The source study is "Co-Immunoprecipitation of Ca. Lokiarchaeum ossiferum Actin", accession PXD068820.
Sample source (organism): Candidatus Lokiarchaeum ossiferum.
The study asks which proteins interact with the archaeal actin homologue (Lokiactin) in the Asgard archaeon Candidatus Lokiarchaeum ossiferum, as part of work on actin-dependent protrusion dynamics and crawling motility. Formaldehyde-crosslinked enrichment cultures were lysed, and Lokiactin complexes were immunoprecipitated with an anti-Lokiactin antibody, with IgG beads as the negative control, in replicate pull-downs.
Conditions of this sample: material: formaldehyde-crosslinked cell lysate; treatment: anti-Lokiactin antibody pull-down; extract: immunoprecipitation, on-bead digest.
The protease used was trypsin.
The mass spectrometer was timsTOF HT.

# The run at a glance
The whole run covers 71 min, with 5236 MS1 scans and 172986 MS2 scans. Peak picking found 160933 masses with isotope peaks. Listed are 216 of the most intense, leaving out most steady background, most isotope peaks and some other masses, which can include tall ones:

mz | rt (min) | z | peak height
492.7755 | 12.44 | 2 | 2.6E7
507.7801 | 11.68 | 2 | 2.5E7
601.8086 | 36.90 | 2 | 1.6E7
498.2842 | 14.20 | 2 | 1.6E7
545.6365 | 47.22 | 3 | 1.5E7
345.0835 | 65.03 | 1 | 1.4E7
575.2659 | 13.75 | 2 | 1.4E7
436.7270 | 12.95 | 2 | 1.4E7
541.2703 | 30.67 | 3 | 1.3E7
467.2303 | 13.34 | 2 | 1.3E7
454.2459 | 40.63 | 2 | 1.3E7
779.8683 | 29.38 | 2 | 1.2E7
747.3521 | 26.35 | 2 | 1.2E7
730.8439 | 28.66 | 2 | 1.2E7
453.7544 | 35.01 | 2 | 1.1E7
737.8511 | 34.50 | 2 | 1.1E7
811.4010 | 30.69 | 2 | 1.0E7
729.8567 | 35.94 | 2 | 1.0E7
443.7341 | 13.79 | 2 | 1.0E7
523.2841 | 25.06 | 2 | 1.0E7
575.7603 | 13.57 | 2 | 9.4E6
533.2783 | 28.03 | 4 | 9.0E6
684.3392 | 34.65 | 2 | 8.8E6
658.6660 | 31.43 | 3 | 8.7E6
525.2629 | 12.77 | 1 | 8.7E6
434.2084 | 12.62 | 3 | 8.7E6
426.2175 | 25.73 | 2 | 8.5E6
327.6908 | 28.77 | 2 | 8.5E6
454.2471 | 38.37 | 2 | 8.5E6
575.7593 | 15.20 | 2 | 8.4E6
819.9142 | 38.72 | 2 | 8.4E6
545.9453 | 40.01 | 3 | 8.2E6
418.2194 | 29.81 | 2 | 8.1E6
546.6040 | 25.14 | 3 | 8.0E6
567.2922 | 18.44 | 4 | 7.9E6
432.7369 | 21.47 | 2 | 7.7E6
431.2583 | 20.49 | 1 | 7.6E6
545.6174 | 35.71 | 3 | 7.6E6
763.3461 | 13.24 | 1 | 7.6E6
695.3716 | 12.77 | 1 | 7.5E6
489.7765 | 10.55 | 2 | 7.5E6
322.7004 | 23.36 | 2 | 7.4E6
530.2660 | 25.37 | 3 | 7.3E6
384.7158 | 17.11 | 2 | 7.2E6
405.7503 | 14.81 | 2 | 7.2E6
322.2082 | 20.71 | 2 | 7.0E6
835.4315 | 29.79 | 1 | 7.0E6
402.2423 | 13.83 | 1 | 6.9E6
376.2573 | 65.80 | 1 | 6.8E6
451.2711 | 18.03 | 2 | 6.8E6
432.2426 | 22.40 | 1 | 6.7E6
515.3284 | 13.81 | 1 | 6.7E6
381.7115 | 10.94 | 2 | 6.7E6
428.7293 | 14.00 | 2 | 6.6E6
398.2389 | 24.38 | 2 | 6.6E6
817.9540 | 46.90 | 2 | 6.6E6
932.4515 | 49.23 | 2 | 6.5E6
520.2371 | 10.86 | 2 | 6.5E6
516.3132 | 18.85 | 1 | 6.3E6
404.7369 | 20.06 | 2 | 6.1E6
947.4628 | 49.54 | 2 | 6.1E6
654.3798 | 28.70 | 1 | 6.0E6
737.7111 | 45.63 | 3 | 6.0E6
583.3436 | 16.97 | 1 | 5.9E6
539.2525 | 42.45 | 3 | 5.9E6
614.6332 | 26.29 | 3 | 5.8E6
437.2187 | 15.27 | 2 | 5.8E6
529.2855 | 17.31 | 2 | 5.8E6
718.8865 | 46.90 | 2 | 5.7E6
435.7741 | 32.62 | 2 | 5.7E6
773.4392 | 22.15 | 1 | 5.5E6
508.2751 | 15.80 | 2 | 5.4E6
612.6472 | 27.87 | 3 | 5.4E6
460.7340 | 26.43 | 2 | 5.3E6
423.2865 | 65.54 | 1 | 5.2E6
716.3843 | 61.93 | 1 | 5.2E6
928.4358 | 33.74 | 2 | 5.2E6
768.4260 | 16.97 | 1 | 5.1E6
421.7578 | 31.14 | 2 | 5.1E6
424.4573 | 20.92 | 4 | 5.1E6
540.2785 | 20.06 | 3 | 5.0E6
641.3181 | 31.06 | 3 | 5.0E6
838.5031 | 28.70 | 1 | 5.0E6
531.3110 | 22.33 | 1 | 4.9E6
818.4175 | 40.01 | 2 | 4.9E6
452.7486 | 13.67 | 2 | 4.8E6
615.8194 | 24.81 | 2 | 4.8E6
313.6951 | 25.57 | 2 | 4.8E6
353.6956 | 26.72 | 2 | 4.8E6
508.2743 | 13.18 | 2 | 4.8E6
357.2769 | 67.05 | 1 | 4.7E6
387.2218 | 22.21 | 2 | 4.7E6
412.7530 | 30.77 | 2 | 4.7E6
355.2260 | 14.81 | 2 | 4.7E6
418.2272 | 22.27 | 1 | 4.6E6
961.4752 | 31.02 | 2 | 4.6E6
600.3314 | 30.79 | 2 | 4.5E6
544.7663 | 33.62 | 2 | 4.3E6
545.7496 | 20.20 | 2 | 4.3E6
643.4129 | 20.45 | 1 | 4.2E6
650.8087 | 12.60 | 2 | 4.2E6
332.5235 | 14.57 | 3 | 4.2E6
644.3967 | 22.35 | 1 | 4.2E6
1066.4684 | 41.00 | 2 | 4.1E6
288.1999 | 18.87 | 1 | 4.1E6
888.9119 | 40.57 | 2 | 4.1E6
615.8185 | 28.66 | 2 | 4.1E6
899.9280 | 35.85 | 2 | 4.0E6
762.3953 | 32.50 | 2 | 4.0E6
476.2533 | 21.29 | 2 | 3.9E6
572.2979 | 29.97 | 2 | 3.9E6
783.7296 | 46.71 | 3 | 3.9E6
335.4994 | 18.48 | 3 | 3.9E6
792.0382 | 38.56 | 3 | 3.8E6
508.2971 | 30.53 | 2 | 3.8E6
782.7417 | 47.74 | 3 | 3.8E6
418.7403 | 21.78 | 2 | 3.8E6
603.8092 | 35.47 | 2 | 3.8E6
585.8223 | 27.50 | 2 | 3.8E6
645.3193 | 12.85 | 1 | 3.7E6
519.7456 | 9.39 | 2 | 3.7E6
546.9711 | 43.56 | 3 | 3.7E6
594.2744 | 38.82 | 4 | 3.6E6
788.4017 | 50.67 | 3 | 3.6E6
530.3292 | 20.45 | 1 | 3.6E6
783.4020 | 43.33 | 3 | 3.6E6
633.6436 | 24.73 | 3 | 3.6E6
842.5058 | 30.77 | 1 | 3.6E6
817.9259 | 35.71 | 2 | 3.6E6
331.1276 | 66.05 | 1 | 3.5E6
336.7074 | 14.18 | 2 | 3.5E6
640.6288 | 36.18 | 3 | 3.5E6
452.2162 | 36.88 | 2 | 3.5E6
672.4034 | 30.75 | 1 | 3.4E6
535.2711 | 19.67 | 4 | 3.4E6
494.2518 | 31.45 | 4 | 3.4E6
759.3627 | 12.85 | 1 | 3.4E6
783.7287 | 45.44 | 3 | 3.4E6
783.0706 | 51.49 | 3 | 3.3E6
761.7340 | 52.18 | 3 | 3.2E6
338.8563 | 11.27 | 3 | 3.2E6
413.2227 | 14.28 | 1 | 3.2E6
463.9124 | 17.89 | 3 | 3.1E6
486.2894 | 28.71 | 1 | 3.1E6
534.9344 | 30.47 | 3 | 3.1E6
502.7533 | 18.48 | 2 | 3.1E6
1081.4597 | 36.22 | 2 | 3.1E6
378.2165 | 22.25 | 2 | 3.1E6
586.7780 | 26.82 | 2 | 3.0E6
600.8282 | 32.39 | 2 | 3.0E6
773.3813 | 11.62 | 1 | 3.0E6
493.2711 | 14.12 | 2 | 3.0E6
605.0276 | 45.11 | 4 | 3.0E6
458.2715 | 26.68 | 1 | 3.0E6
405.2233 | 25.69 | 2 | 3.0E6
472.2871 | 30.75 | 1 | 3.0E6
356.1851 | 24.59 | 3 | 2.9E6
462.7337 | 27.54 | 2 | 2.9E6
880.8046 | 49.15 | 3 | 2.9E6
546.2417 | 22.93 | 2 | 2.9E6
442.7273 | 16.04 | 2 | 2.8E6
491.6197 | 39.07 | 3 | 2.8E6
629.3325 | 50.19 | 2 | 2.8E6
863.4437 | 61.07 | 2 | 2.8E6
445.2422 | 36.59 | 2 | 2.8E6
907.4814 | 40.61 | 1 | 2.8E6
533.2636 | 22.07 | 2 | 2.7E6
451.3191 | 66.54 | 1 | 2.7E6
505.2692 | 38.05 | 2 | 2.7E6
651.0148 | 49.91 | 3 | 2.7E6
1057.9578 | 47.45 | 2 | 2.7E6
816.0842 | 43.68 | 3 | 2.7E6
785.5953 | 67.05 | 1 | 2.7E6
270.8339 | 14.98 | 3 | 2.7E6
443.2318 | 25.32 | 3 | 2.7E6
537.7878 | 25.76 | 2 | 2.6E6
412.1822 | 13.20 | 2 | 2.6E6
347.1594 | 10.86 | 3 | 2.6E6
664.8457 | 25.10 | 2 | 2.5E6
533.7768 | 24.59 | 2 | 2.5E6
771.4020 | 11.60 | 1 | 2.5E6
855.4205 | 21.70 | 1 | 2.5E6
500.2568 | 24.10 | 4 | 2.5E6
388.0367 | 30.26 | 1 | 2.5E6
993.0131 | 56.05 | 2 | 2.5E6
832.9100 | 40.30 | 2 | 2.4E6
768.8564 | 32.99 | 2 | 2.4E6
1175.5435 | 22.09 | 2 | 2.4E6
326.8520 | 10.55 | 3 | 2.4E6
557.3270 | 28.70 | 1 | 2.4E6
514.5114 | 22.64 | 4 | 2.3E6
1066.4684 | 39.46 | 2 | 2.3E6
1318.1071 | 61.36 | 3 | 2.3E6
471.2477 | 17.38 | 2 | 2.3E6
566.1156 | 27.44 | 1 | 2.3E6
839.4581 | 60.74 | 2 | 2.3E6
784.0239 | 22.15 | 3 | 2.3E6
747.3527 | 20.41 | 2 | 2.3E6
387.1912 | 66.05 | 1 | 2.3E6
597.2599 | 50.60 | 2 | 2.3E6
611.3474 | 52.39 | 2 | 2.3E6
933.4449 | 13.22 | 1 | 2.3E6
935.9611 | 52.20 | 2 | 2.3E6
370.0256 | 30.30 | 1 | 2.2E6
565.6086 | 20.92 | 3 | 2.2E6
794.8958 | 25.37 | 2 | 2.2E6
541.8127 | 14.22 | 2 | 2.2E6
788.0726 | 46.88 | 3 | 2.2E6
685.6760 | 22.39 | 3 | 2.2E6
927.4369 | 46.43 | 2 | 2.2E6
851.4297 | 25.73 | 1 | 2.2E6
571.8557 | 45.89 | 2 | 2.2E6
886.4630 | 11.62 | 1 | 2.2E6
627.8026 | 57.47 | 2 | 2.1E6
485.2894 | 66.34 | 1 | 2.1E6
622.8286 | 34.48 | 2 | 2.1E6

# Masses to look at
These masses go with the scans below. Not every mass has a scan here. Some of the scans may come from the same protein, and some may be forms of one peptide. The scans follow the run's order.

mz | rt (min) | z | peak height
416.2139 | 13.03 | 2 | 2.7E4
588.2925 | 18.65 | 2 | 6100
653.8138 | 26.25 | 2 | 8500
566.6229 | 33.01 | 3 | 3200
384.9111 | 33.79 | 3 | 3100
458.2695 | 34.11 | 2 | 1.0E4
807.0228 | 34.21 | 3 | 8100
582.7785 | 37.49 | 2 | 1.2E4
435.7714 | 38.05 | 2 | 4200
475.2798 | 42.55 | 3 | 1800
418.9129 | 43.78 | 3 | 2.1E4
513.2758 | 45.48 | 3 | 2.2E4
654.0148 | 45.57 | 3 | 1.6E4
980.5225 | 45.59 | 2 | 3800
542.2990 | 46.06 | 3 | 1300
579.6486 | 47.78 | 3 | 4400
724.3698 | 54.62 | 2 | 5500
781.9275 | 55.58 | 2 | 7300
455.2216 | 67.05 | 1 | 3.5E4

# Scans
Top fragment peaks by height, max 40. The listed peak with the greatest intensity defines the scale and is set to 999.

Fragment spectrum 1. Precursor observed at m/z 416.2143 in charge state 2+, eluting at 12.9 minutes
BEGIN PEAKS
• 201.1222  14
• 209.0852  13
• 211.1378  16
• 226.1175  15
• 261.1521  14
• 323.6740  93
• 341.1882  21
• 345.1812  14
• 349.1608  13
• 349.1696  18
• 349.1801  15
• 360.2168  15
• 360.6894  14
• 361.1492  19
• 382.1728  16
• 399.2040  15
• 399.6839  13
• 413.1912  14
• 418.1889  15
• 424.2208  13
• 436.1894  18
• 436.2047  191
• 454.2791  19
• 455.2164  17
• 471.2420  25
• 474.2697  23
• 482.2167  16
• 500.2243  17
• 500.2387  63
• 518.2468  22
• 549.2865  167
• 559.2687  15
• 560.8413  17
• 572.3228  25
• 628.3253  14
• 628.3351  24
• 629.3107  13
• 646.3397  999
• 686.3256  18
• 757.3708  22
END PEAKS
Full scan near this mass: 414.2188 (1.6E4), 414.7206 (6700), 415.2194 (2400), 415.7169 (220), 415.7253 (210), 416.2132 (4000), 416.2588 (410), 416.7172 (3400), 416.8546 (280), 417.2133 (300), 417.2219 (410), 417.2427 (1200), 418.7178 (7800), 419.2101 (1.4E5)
First choice: GQPLSSDK, 0.99
Interpreted peaks:
201.1222: int(LS)
226.1175: int(QP)
323.6740: y6^2+
349.1696: y3
418.1889: y4-18
436.2047: y4
549.2865: y5
628.3253: y6-18
629.3107: y6-17
646.3397: y6
757.3708: y7-17

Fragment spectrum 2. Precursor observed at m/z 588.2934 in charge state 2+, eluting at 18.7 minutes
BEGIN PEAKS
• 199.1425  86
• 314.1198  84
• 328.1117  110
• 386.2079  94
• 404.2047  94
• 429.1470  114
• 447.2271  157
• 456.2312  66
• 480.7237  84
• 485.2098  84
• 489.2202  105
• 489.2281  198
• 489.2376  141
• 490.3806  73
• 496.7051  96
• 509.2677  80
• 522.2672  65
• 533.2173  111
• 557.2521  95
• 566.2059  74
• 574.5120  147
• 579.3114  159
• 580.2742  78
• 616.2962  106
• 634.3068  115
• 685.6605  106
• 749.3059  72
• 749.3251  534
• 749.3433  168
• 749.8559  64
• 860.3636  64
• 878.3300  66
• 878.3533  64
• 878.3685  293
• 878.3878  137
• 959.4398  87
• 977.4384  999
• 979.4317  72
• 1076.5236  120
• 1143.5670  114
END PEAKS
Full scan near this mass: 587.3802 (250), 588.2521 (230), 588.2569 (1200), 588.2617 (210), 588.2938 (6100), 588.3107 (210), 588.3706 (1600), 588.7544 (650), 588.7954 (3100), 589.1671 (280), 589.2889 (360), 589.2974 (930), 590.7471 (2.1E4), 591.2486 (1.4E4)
First choice: VVVEDTEEQK, 0.99
Source protein: 30S ribosomal protein S7 (NEF87_001569, A0ABY6HS41)
Interpreted peaks:
199.1425: b2
386.2079: y3-18
489.2281: y8^2+
616.2962: y5-18
634.3068: y5
749.3251: y6
860.3636: y7-18
878.3685: y7
959.4398: y8-18
977.4384: y8
1076.5236: y9

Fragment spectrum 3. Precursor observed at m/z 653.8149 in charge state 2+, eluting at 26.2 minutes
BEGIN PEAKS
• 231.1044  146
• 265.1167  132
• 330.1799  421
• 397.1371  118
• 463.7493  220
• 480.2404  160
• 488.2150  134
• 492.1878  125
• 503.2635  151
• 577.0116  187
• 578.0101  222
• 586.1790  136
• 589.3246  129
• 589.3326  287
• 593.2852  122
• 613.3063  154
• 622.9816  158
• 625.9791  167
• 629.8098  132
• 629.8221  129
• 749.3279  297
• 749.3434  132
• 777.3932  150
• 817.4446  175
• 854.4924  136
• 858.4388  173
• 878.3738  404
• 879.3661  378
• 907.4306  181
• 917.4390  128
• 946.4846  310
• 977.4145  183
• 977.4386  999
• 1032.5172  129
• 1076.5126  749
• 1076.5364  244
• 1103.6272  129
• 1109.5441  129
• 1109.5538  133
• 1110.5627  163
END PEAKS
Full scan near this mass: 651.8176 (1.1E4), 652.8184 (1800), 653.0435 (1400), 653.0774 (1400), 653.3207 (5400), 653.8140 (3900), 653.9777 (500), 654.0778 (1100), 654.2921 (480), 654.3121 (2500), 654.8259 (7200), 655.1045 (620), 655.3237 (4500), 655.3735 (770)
Compared with scan 2, the neutral mass is about 131.04 Da heavier. The peaks in common include scan 2's y6, y7, y8 and y9. Moved by the same mass: that scan's b2 to 330.1799 (b3 here).
First choice: MVVVEDTEEQK, 0.85
Source protein: 30S ribosomal protein S7 (NEF87_001569, A0ABY6HS41)
Interpreted peaks:
330.1799: b3
749.3279: y6
878.3738: y7
977.4386: y8
1076.5126: y9

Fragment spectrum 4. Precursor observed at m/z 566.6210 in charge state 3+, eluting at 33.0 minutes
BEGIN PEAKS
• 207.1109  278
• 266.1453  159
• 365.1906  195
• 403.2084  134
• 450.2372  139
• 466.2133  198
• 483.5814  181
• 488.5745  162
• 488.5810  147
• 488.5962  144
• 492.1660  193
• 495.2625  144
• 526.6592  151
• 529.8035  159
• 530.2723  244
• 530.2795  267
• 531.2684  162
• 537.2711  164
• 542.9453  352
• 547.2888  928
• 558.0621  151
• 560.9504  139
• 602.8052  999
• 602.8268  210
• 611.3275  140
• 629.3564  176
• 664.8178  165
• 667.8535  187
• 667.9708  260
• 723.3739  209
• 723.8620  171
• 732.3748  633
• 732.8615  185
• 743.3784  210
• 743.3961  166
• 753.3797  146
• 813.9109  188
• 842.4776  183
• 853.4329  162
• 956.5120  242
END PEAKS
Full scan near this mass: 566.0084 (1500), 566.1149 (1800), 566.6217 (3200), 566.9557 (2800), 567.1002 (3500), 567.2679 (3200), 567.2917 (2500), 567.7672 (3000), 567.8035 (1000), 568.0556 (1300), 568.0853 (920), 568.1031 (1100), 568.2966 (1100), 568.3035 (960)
First choice: AYELQHNVNVHFAR, 0.99
Source protein: GDP-L-fucose synthase (NEF87_003990, A0ABY6HWA6)
Interpreted peaks:
207.1109: a2
530.2795: y4
542.9453: y13^3+
547.2888: y9^2+
560.9504: parent-17^3+
602.8052: y10-17^2+
611.3275: y10^2+
629.3564: y5
667.8535: y11^2+
723.3739: y12-18^2+
723.8620: y12-17^2+
732.3748: y12^2+
743.3961: y6
753.3797: b13-18^2+
813.9109: y13^2+
842.4776: y7
956.5120: y8

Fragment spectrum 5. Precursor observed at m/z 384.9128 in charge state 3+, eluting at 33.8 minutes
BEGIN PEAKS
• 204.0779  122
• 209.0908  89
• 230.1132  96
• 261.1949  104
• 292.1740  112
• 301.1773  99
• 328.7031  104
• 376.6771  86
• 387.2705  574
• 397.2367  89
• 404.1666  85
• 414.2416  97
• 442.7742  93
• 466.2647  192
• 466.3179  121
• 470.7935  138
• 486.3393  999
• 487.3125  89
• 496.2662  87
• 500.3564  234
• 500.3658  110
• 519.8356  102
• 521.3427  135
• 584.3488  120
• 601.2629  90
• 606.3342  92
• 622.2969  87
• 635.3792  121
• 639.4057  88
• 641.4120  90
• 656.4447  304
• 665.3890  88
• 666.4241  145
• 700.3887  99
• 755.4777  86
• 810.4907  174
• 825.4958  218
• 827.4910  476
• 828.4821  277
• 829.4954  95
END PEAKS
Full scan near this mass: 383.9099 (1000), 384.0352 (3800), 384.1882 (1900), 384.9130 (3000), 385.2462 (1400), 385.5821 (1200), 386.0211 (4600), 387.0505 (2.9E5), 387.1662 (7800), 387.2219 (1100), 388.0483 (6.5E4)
First choice: not identified

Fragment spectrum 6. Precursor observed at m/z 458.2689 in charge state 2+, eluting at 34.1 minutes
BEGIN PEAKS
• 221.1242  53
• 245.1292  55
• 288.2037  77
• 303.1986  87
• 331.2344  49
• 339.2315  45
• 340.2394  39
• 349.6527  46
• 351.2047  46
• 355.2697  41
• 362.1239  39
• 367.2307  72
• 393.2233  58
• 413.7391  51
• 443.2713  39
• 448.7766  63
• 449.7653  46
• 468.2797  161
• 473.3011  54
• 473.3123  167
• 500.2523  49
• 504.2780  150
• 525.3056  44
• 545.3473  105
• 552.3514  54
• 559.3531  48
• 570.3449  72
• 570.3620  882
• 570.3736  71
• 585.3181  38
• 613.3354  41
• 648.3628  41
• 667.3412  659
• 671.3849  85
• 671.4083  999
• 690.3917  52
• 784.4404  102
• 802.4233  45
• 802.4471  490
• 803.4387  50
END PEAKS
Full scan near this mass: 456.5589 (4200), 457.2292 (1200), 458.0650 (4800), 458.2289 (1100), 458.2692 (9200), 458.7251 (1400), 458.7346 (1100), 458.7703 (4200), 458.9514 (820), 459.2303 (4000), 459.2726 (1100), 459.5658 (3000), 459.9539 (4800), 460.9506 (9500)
First choice: IMTPGLVGK, 0.99
Source protein: 30S ribosomal protein S7 (NEF87_001569, A0ABY6HS41)
Interpreted peaks:
245.1292: b2
303.1986: y3
367.2307: int(PGLV)
449.7653: parent-17^2+
473.3123: y5
500.2523: b5
570.3620: y6
613.3354: b6
671.4083: y7
784.4404: y8-18
802.4471: y8

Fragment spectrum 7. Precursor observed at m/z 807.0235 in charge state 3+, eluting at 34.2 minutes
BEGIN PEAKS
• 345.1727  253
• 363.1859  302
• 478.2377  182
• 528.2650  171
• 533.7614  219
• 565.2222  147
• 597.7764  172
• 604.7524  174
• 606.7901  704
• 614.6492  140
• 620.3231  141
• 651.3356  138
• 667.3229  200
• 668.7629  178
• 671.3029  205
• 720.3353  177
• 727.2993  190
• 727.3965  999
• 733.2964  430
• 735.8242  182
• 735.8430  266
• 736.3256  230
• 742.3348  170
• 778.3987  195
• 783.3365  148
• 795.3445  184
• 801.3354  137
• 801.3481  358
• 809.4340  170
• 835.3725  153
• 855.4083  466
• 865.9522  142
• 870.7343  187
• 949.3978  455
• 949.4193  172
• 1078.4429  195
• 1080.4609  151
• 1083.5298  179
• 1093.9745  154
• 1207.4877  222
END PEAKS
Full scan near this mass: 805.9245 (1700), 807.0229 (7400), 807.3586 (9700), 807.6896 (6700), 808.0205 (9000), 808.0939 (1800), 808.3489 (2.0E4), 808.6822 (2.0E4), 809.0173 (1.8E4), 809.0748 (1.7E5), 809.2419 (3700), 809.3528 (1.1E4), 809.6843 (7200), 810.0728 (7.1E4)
First choice: EKPEEEIVEEEENDEDIESK, 0.99
Source protein: 30S ribosomal protein S7 (NEF87_001569, A0ABY6HS41)
Interpreted peaks:
345.1727: y3-18
363.1859: y3
597.7764: b10-18^2+
606.7901: b10^2+
668.7629: y11^2+
671.3029: b11^2+
720.3353: y6
733.2964: y12^2+
735.8242: b12^2+
736.3256: b12^2+ isotope
742.3348: b6
801.3481: parent-17^3+
835.3725: y7
855.4083: b7
949.4193: y8
1078.4429: y9
1083.5298: b9
1207.4877: y10

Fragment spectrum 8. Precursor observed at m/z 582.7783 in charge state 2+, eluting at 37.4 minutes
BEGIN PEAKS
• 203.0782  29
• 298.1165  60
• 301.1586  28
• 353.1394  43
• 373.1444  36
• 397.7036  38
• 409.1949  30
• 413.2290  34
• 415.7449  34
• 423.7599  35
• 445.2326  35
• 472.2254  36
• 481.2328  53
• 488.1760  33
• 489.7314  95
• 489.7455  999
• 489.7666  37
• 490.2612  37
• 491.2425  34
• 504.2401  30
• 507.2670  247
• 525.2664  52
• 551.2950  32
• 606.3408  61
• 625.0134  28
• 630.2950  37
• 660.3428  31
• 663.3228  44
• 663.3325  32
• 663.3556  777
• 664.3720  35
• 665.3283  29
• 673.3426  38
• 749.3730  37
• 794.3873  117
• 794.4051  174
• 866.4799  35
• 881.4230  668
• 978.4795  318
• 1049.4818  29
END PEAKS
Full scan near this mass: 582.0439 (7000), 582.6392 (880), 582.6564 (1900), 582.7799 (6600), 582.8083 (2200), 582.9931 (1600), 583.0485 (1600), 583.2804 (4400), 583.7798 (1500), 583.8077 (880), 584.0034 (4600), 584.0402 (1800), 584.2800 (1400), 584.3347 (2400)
First choice: DAPSMGVFANR, 0.99
Source protein: TsaA-like domain-containing protein (NEF87_002522, A0ABY6HV55)
Interpreted peaks:
353.1394: b4-18
397.7036: y7^2+
472.2254: int(PSMGV)
481.2328: y9-17^2+
489.7455: y9^2+
507.2670: y4
525.2664: y10^2+
606.3408: y5
663.3556: y6
794.4051: y7
881.4230: y8
978.4795: y9

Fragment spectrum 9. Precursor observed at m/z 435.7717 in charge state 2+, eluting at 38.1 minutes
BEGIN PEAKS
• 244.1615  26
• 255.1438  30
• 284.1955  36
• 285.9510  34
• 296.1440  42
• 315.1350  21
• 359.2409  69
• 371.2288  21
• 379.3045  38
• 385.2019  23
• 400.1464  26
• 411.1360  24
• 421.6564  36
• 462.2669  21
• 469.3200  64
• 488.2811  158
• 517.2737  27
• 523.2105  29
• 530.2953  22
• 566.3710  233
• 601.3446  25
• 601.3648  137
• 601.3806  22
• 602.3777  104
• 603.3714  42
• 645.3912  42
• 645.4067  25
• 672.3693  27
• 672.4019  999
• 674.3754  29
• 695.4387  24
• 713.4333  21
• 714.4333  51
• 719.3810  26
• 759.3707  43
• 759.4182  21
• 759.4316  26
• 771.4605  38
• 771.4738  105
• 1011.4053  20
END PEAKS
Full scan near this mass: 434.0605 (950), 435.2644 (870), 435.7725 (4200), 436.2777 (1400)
First choice: VVALEALR, 0.95
Source protein: ATP-dependent endonuclease (NEF87_000455, A0ABY6HKX1)
Interpreted peaks:
284.1955: int(VAL)
359.2409: y3
488.2811: y4
601.3648: y5
672.4019: y6
771.4738: y7

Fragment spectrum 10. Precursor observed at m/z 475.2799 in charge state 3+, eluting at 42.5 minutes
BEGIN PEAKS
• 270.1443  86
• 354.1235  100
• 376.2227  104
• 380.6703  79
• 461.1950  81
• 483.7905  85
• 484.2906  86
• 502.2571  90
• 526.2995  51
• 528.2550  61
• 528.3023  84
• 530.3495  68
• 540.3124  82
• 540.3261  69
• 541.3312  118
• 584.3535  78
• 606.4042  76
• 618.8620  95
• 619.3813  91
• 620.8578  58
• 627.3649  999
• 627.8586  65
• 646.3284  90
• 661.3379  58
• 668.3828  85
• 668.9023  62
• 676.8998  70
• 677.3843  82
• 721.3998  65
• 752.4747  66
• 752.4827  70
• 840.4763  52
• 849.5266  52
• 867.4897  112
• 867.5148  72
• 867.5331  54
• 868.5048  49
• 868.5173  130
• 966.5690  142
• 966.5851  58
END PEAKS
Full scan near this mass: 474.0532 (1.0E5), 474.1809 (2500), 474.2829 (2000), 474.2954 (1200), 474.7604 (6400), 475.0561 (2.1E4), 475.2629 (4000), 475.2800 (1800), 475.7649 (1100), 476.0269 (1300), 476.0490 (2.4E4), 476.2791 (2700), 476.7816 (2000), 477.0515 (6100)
First choice: AVSSLVDLLNHKK, 0.99
Source protein: HEAT repeat domain-containing protein (NEF87_003950, A0ABY6HVW2)
Interpreted peaks:
483.7905: y8^2+
484.2906: y8^2+ isotope
526.2995: y4
540.3261: y9^2+
618.8620: y11-17^2+
627.3649: y11^2+
668.3828: y12-17^2+
676.8998: y12^2+
752.4747: y6
867.5148: y7
966.5690: y8

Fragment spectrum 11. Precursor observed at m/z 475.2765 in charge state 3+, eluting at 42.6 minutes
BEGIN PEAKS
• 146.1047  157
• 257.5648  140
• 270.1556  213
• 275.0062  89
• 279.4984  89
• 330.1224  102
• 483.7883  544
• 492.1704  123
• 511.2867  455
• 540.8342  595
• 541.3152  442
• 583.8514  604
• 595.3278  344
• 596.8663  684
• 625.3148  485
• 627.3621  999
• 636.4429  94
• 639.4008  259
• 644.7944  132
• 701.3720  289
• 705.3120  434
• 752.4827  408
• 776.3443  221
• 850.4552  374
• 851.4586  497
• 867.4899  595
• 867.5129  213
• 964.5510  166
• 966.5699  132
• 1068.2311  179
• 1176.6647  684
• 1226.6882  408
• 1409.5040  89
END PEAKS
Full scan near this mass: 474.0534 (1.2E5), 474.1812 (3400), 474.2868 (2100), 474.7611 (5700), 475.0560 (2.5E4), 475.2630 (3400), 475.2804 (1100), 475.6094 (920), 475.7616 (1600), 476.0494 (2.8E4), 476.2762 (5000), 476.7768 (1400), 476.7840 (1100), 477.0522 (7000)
Same precursor as scan 10 and at about the same time. Recurring here: that scan's y6, y7, y8, y8^2+ and y11^2+.
First choice: AVSSLVDLLNHKK, 0.99
Source protein: HEAT repeat domain-containing protein (NEF87_003950, A0ABY6HVW2)
Interpreted peaks:
483.7883: y8^2+
583.8514: y10^2+
627.3621: y11^2+
639.4008: y5
752.4827: y6
867.5129: y7
966.5699: y8

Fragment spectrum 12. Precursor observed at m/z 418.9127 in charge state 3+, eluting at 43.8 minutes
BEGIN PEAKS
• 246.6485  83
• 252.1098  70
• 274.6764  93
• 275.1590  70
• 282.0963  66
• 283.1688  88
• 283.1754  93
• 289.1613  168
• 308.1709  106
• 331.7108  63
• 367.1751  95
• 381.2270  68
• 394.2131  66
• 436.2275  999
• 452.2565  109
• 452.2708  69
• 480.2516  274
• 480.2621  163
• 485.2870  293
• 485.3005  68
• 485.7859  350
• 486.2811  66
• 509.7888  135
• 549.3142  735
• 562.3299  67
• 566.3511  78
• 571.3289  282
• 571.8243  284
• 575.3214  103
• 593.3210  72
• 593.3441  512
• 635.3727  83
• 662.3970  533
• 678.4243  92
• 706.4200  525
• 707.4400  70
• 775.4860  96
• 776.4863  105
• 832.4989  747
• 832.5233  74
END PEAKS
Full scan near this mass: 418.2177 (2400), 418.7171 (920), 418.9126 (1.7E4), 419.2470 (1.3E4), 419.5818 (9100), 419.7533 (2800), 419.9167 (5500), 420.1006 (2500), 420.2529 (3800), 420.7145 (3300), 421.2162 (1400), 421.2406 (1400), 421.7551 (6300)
First choice: LATHGILLFNR, 0.99
Source protein: 30S ribosomal protein S7 (NEF87_001569, A0ABY6HS41)
Interpreted peaks:
275.1590: y4^2+
289.1613: y2
308.1709: int(HGI)
436.2275: y3
480.2516: b5
485.2870: y8^2+
485.7859: y8^2+ isotope
549.3142: y4
562.3299: y10-18^2+
571.3289: y10^2+
575.3214: b6-18
593.3441: b6
662.3970: y5
678.4243: a7
706.4200: b7
775.4860: y6
832.4989: y7

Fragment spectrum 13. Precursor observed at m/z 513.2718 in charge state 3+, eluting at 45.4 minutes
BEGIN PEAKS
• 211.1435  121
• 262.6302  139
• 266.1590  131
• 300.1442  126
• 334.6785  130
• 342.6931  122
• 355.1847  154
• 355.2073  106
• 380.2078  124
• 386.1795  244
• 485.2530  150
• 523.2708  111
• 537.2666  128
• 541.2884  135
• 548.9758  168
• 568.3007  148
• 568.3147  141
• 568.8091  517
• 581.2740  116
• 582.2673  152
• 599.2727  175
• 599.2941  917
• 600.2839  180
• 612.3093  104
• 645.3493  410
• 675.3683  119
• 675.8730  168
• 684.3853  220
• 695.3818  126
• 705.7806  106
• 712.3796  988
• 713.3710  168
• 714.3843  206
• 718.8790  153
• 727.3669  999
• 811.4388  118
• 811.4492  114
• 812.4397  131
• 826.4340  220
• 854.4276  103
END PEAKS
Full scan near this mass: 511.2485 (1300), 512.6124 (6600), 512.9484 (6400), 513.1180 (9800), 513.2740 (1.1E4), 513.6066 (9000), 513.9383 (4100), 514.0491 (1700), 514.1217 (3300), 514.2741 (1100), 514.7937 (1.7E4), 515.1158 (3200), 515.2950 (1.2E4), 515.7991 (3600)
First choice: FTHVNIVWWAHK, 0.99
Source protein: TsaA-like domain-containing protein (NEF87_002522, A0ABY6HV55)
Interpreted peaks:
262.6302: y4-17^2+
266.1590: y2-18
355.2073: y3
386.1795: b3
485.2530: b4
541.2884: y4
568.3007: y9-17^2+
581.2740: b5-18
582.2673: b5-17
599.2941: b5
645.3493: y10^2+
684.3853: a6
712.3796: b6
727.3669: y5
811.4492: b7
826.4340: y6

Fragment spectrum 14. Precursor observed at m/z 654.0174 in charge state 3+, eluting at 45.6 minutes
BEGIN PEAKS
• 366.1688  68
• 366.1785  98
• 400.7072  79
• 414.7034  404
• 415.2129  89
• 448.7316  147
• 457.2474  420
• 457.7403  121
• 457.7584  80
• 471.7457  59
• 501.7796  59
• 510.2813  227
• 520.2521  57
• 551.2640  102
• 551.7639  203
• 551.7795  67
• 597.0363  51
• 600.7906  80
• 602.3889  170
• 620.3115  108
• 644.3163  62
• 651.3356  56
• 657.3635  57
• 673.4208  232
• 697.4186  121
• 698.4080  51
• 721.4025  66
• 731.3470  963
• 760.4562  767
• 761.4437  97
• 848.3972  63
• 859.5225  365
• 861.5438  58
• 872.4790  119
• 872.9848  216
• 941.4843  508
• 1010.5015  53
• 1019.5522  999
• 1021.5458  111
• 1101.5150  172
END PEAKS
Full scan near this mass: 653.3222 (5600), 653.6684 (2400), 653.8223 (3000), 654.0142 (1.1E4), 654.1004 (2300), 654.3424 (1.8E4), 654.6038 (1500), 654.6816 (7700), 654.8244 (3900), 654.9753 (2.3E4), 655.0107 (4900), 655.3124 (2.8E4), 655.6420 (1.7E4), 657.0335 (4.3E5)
First choice: SEFRPNPIC[Carbamidomethyl]VSATQIIK, 0.99
Source protein: TsaA-like domain-containing protein (NEF87_002522, A0ABY6HV55)
Interpreted peaks:
366.1785: b6^2+
414.7034: b7^2+
510.2813: y9^2+
520.2521: b4
551.2640: b9^2+
600.7906: b10^2+
602.3889: y5
644.3163: b11^2+
673.4208: y6
731.3470: b6
760.4562: y7
859.5225: y8
872.4790: y15^2+
872.9848: y15^2+ isotope
941.4843: b8
1019.5522: y9
1101.5150: b9

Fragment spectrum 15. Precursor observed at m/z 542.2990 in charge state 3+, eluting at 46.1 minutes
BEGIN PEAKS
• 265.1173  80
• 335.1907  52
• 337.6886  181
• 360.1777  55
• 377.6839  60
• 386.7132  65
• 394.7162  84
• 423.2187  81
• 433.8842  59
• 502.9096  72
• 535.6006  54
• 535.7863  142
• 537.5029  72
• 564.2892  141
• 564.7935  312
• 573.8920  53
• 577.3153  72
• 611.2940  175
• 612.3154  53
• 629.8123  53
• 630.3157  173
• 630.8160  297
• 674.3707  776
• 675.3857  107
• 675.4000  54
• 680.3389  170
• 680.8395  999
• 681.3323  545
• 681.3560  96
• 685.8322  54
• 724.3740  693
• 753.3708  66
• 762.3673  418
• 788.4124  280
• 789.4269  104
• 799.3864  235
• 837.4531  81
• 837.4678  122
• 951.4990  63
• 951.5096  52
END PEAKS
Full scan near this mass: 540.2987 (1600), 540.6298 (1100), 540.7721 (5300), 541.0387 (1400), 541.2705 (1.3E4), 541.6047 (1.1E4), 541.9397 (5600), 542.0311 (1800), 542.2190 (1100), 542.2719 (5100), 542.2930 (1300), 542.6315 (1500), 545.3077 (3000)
First choice: SRYGFLLNPELTSK, 0.90
Source protein: ATP-dependent endonuclease (NEF87_000455, A0ABY6HKX1)
Interpreted peaks:
335.1907: y3
337.6886: y6^2+
394.7162: y7^2+
577.3153: y5
611.2940: b5
674.3707: y6
724.3740: b6
788.4124: y7
837.4678: b7
951.5096: b8

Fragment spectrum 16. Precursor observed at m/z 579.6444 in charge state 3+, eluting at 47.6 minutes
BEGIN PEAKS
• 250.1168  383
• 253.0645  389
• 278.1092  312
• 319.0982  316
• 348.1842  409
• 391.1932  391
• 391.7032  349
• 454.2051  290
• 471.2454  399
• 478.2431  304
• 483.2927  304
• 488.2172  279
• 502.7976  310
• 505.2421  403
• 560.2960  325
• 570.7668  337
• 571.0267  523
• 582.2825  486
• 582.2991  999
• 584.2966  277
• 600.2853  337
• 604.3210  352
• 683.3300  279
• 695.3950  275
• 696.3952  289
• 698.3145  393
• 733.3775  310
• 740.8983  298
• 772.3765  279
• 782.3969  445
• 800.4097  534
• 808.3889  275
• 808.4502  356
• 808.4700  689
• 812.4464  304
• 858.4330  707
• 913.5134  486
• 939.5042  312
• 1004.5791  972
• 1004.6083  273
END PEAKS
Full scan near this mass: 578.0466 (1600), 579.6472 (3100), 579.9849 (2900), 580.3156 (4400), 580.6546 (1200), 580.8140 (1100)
First choice: NYINLDPVIIPHSGGK, 0.99
Source protein: 30S ribosomal protein S7 (NEF87_001569, A0ABY6HS41)
Interpreted peaks:
250.1168: a2
278.1092: b2
348.1842: y4
391.1932: b3
488.2172: b4-17
502.7976: y10^2+
505.2421: b4
582.2991: y6
695.3950: y7
808.4700: y8
1004.5791: y10

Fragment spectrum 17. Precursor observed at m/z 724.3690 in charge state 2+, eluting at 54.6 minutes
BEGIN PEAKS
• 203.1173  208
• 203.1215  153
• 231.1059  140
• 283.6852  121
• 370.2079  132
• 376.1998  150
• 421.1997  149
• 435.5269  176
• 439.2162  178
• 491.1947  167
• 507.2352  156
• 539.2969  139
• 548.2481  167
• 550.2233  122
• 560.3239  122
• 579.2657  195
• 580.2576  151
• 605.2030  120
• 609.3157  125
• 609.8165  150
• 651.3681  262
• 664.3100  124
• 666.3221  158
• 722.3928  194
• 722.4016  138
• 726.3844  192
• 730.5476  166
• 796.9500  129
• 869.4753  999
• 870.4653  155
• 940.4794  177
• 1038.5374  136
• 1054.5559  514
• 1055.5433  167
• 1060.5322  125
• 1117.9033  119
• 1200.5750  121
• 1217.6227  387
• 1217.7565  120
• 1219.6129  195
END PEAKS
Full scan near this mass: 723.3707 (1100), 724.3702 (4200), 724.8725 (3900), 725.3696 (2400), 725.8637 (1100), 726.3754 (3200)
First choice: MVYNAFALVEYK, 0.99
Source protein: 30S ribosomal protein S7 (NEF87_001569, A0ABY6HS41)
Interpreted peaks:
203.1215: a2
439.2162: y3
491.1947: b4-17
579.2657: b5
609.3157: y10^2+
609.8165: y10^2+ isotope
651.3681: y5
722.4016: y6
869.4753: y7
1054.5559: y9
1200.5750: y10-17
1217.6227: y10

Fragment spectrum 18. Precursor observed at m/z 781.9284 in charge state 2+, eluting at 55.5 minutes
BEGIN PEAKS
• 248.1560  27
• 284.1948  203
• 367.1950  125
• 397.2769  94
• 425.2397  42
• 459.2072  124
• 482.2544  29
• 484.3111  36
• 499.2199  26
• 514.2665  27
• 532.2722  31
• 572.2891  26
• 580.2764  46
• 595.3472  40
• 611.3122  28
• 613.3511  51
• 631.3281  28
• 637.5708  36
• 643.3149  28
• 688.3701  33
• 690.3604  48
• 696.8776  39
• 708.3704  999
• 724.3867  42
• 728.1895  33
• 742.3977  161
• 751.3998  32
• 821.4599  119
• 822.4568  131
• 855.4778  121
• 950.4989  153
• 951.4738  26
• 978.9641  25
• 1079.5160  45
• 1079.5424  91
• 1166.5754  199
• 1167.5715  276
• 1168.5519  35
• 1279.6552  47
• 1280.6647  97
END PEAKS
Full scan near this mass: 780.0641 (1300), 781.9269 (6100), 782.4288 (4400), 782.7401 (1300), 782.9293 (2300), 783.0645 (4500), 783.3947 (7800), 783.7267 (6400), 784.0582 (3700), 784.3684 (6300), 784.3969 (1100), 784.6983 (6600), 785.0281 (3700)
First choice: AVLLSEELPPFYGK, 0.99
Source protein: TsaA-like domain-containing protein (NEF87_002522, A0ABY6HV55)
Interpreted peaks:
284.1948: b3
367.1950: y3
397.2769: b4
459.2072: int(LSEE)
484.3111: b5
514.2665: y4
595.3472: b6-18
611.3122: y5
613.3511: b6
631.3281: y11-18^2+
688.3701: y12-17^2+
696.8776: y12^2+
708.3704: y6
724.3867: b7-18
742.3977: b7
821.4599: y7
855.4778: b8
950.4989: y8
1079.5424: y9
1166.5754: y10
1167.5715: y10 isotope
1279.6552: y11

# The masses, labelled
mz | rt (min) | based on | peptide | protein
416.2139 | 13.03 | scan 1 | GQPLSSDK | -
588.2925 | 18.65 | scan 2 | VVVEDTEEQK | 30S ribosomal protein S7 (A0ABY6HS41)
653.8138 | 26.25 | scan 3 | MVVVEDTEEQK | 30S ribosomal protein S7 (A0ABY6HS41)
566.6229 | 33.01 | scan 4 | AYELQHNVNVHFAR | GDP-L-fucose synthase (A0ABY6HWA6)
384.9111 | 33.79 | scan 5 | no label | -
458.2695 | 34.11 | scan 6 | IMTPGLVGK | 30S ribosomal protein S7 (A0ABY6HS41)
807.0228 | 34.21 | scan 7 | EKPEEEIVEEEENDEDIESK | 30S ribosomal protein S7 (A0ABY6HS41)
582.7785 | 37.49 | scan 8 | DAPSMGVFANR | TsaA-like domain-containing protein (A0ABY6HV55)
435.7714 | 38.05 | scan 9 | VVALEALR | ATP-dependent endonuclease (A0ABY6HKX1)
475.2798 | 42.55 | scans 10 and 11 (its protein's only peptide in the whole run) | AVSSLVDLLNHKK | HEAT repeat domain-containing protein (A0ABY6HVW2) (rests on one peptide)
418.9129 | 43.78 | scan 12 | LATHGILLFNR | 30S ribosomal protein S7 (A0ABY6HS41)
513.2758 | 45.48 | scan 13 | FTHVNIVWWAHK | TsaA-like domain-containing protein (A0ABY6HV55)
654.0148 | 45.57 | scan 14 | SEFRPNPIC[Carbamidomethyl]VSATQIIK | TsaA-like domain-containing protein (A0ABY6HV55)
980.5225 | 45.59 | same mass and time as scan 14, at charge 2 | SEFRPNPIC[Carbamidomethyl]VSATQIIK | TsaA-like domain-containing protein (A0ABY6HV55)
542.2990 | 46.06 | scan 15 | SRYGFLLNPELTSK | ATP-dependent endonuclease (A0ABY6HKX1)
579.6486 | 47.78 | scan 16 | NYINLDPVIIPHSGGK | 30S ribosomal protein S7 (A0ABY6HS41)
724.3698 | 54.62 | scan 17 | MVYNAFALVEYK | 30S ribosomal protein S7 (A0ABY6HS41)
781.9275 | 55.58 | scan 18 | AVLLSEELPPFYGK | TsaA-like domain-containing protein (A0ABY6HV55)
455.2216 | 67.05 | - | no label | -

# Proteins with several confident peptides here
- Scans 2, 3, 6, 7, 12, 16 and 17: 7 peptides of 30S ribosomal protein S7 (NEF87_001569, A0ABY6HS41). These scans cover residues 7-26, 32-42, 46-56, 71-86, 108-116 and 136-147 of its 248 residues.
- Scans 8, 13, 14 and 18: 4 peptides of TsaA-like domain-containing protein (NEF87_002522, A0ABY6HV55). These scans cover residues 41-52 and 60-101 of its 164 residues.
- Scans 9 and 15: 2 peptides of ATP-dependent endonuclease (NEF87_000455, A0ABY6HKX1). These scans cover residues 129-142 and 635-642 of its 660 residues.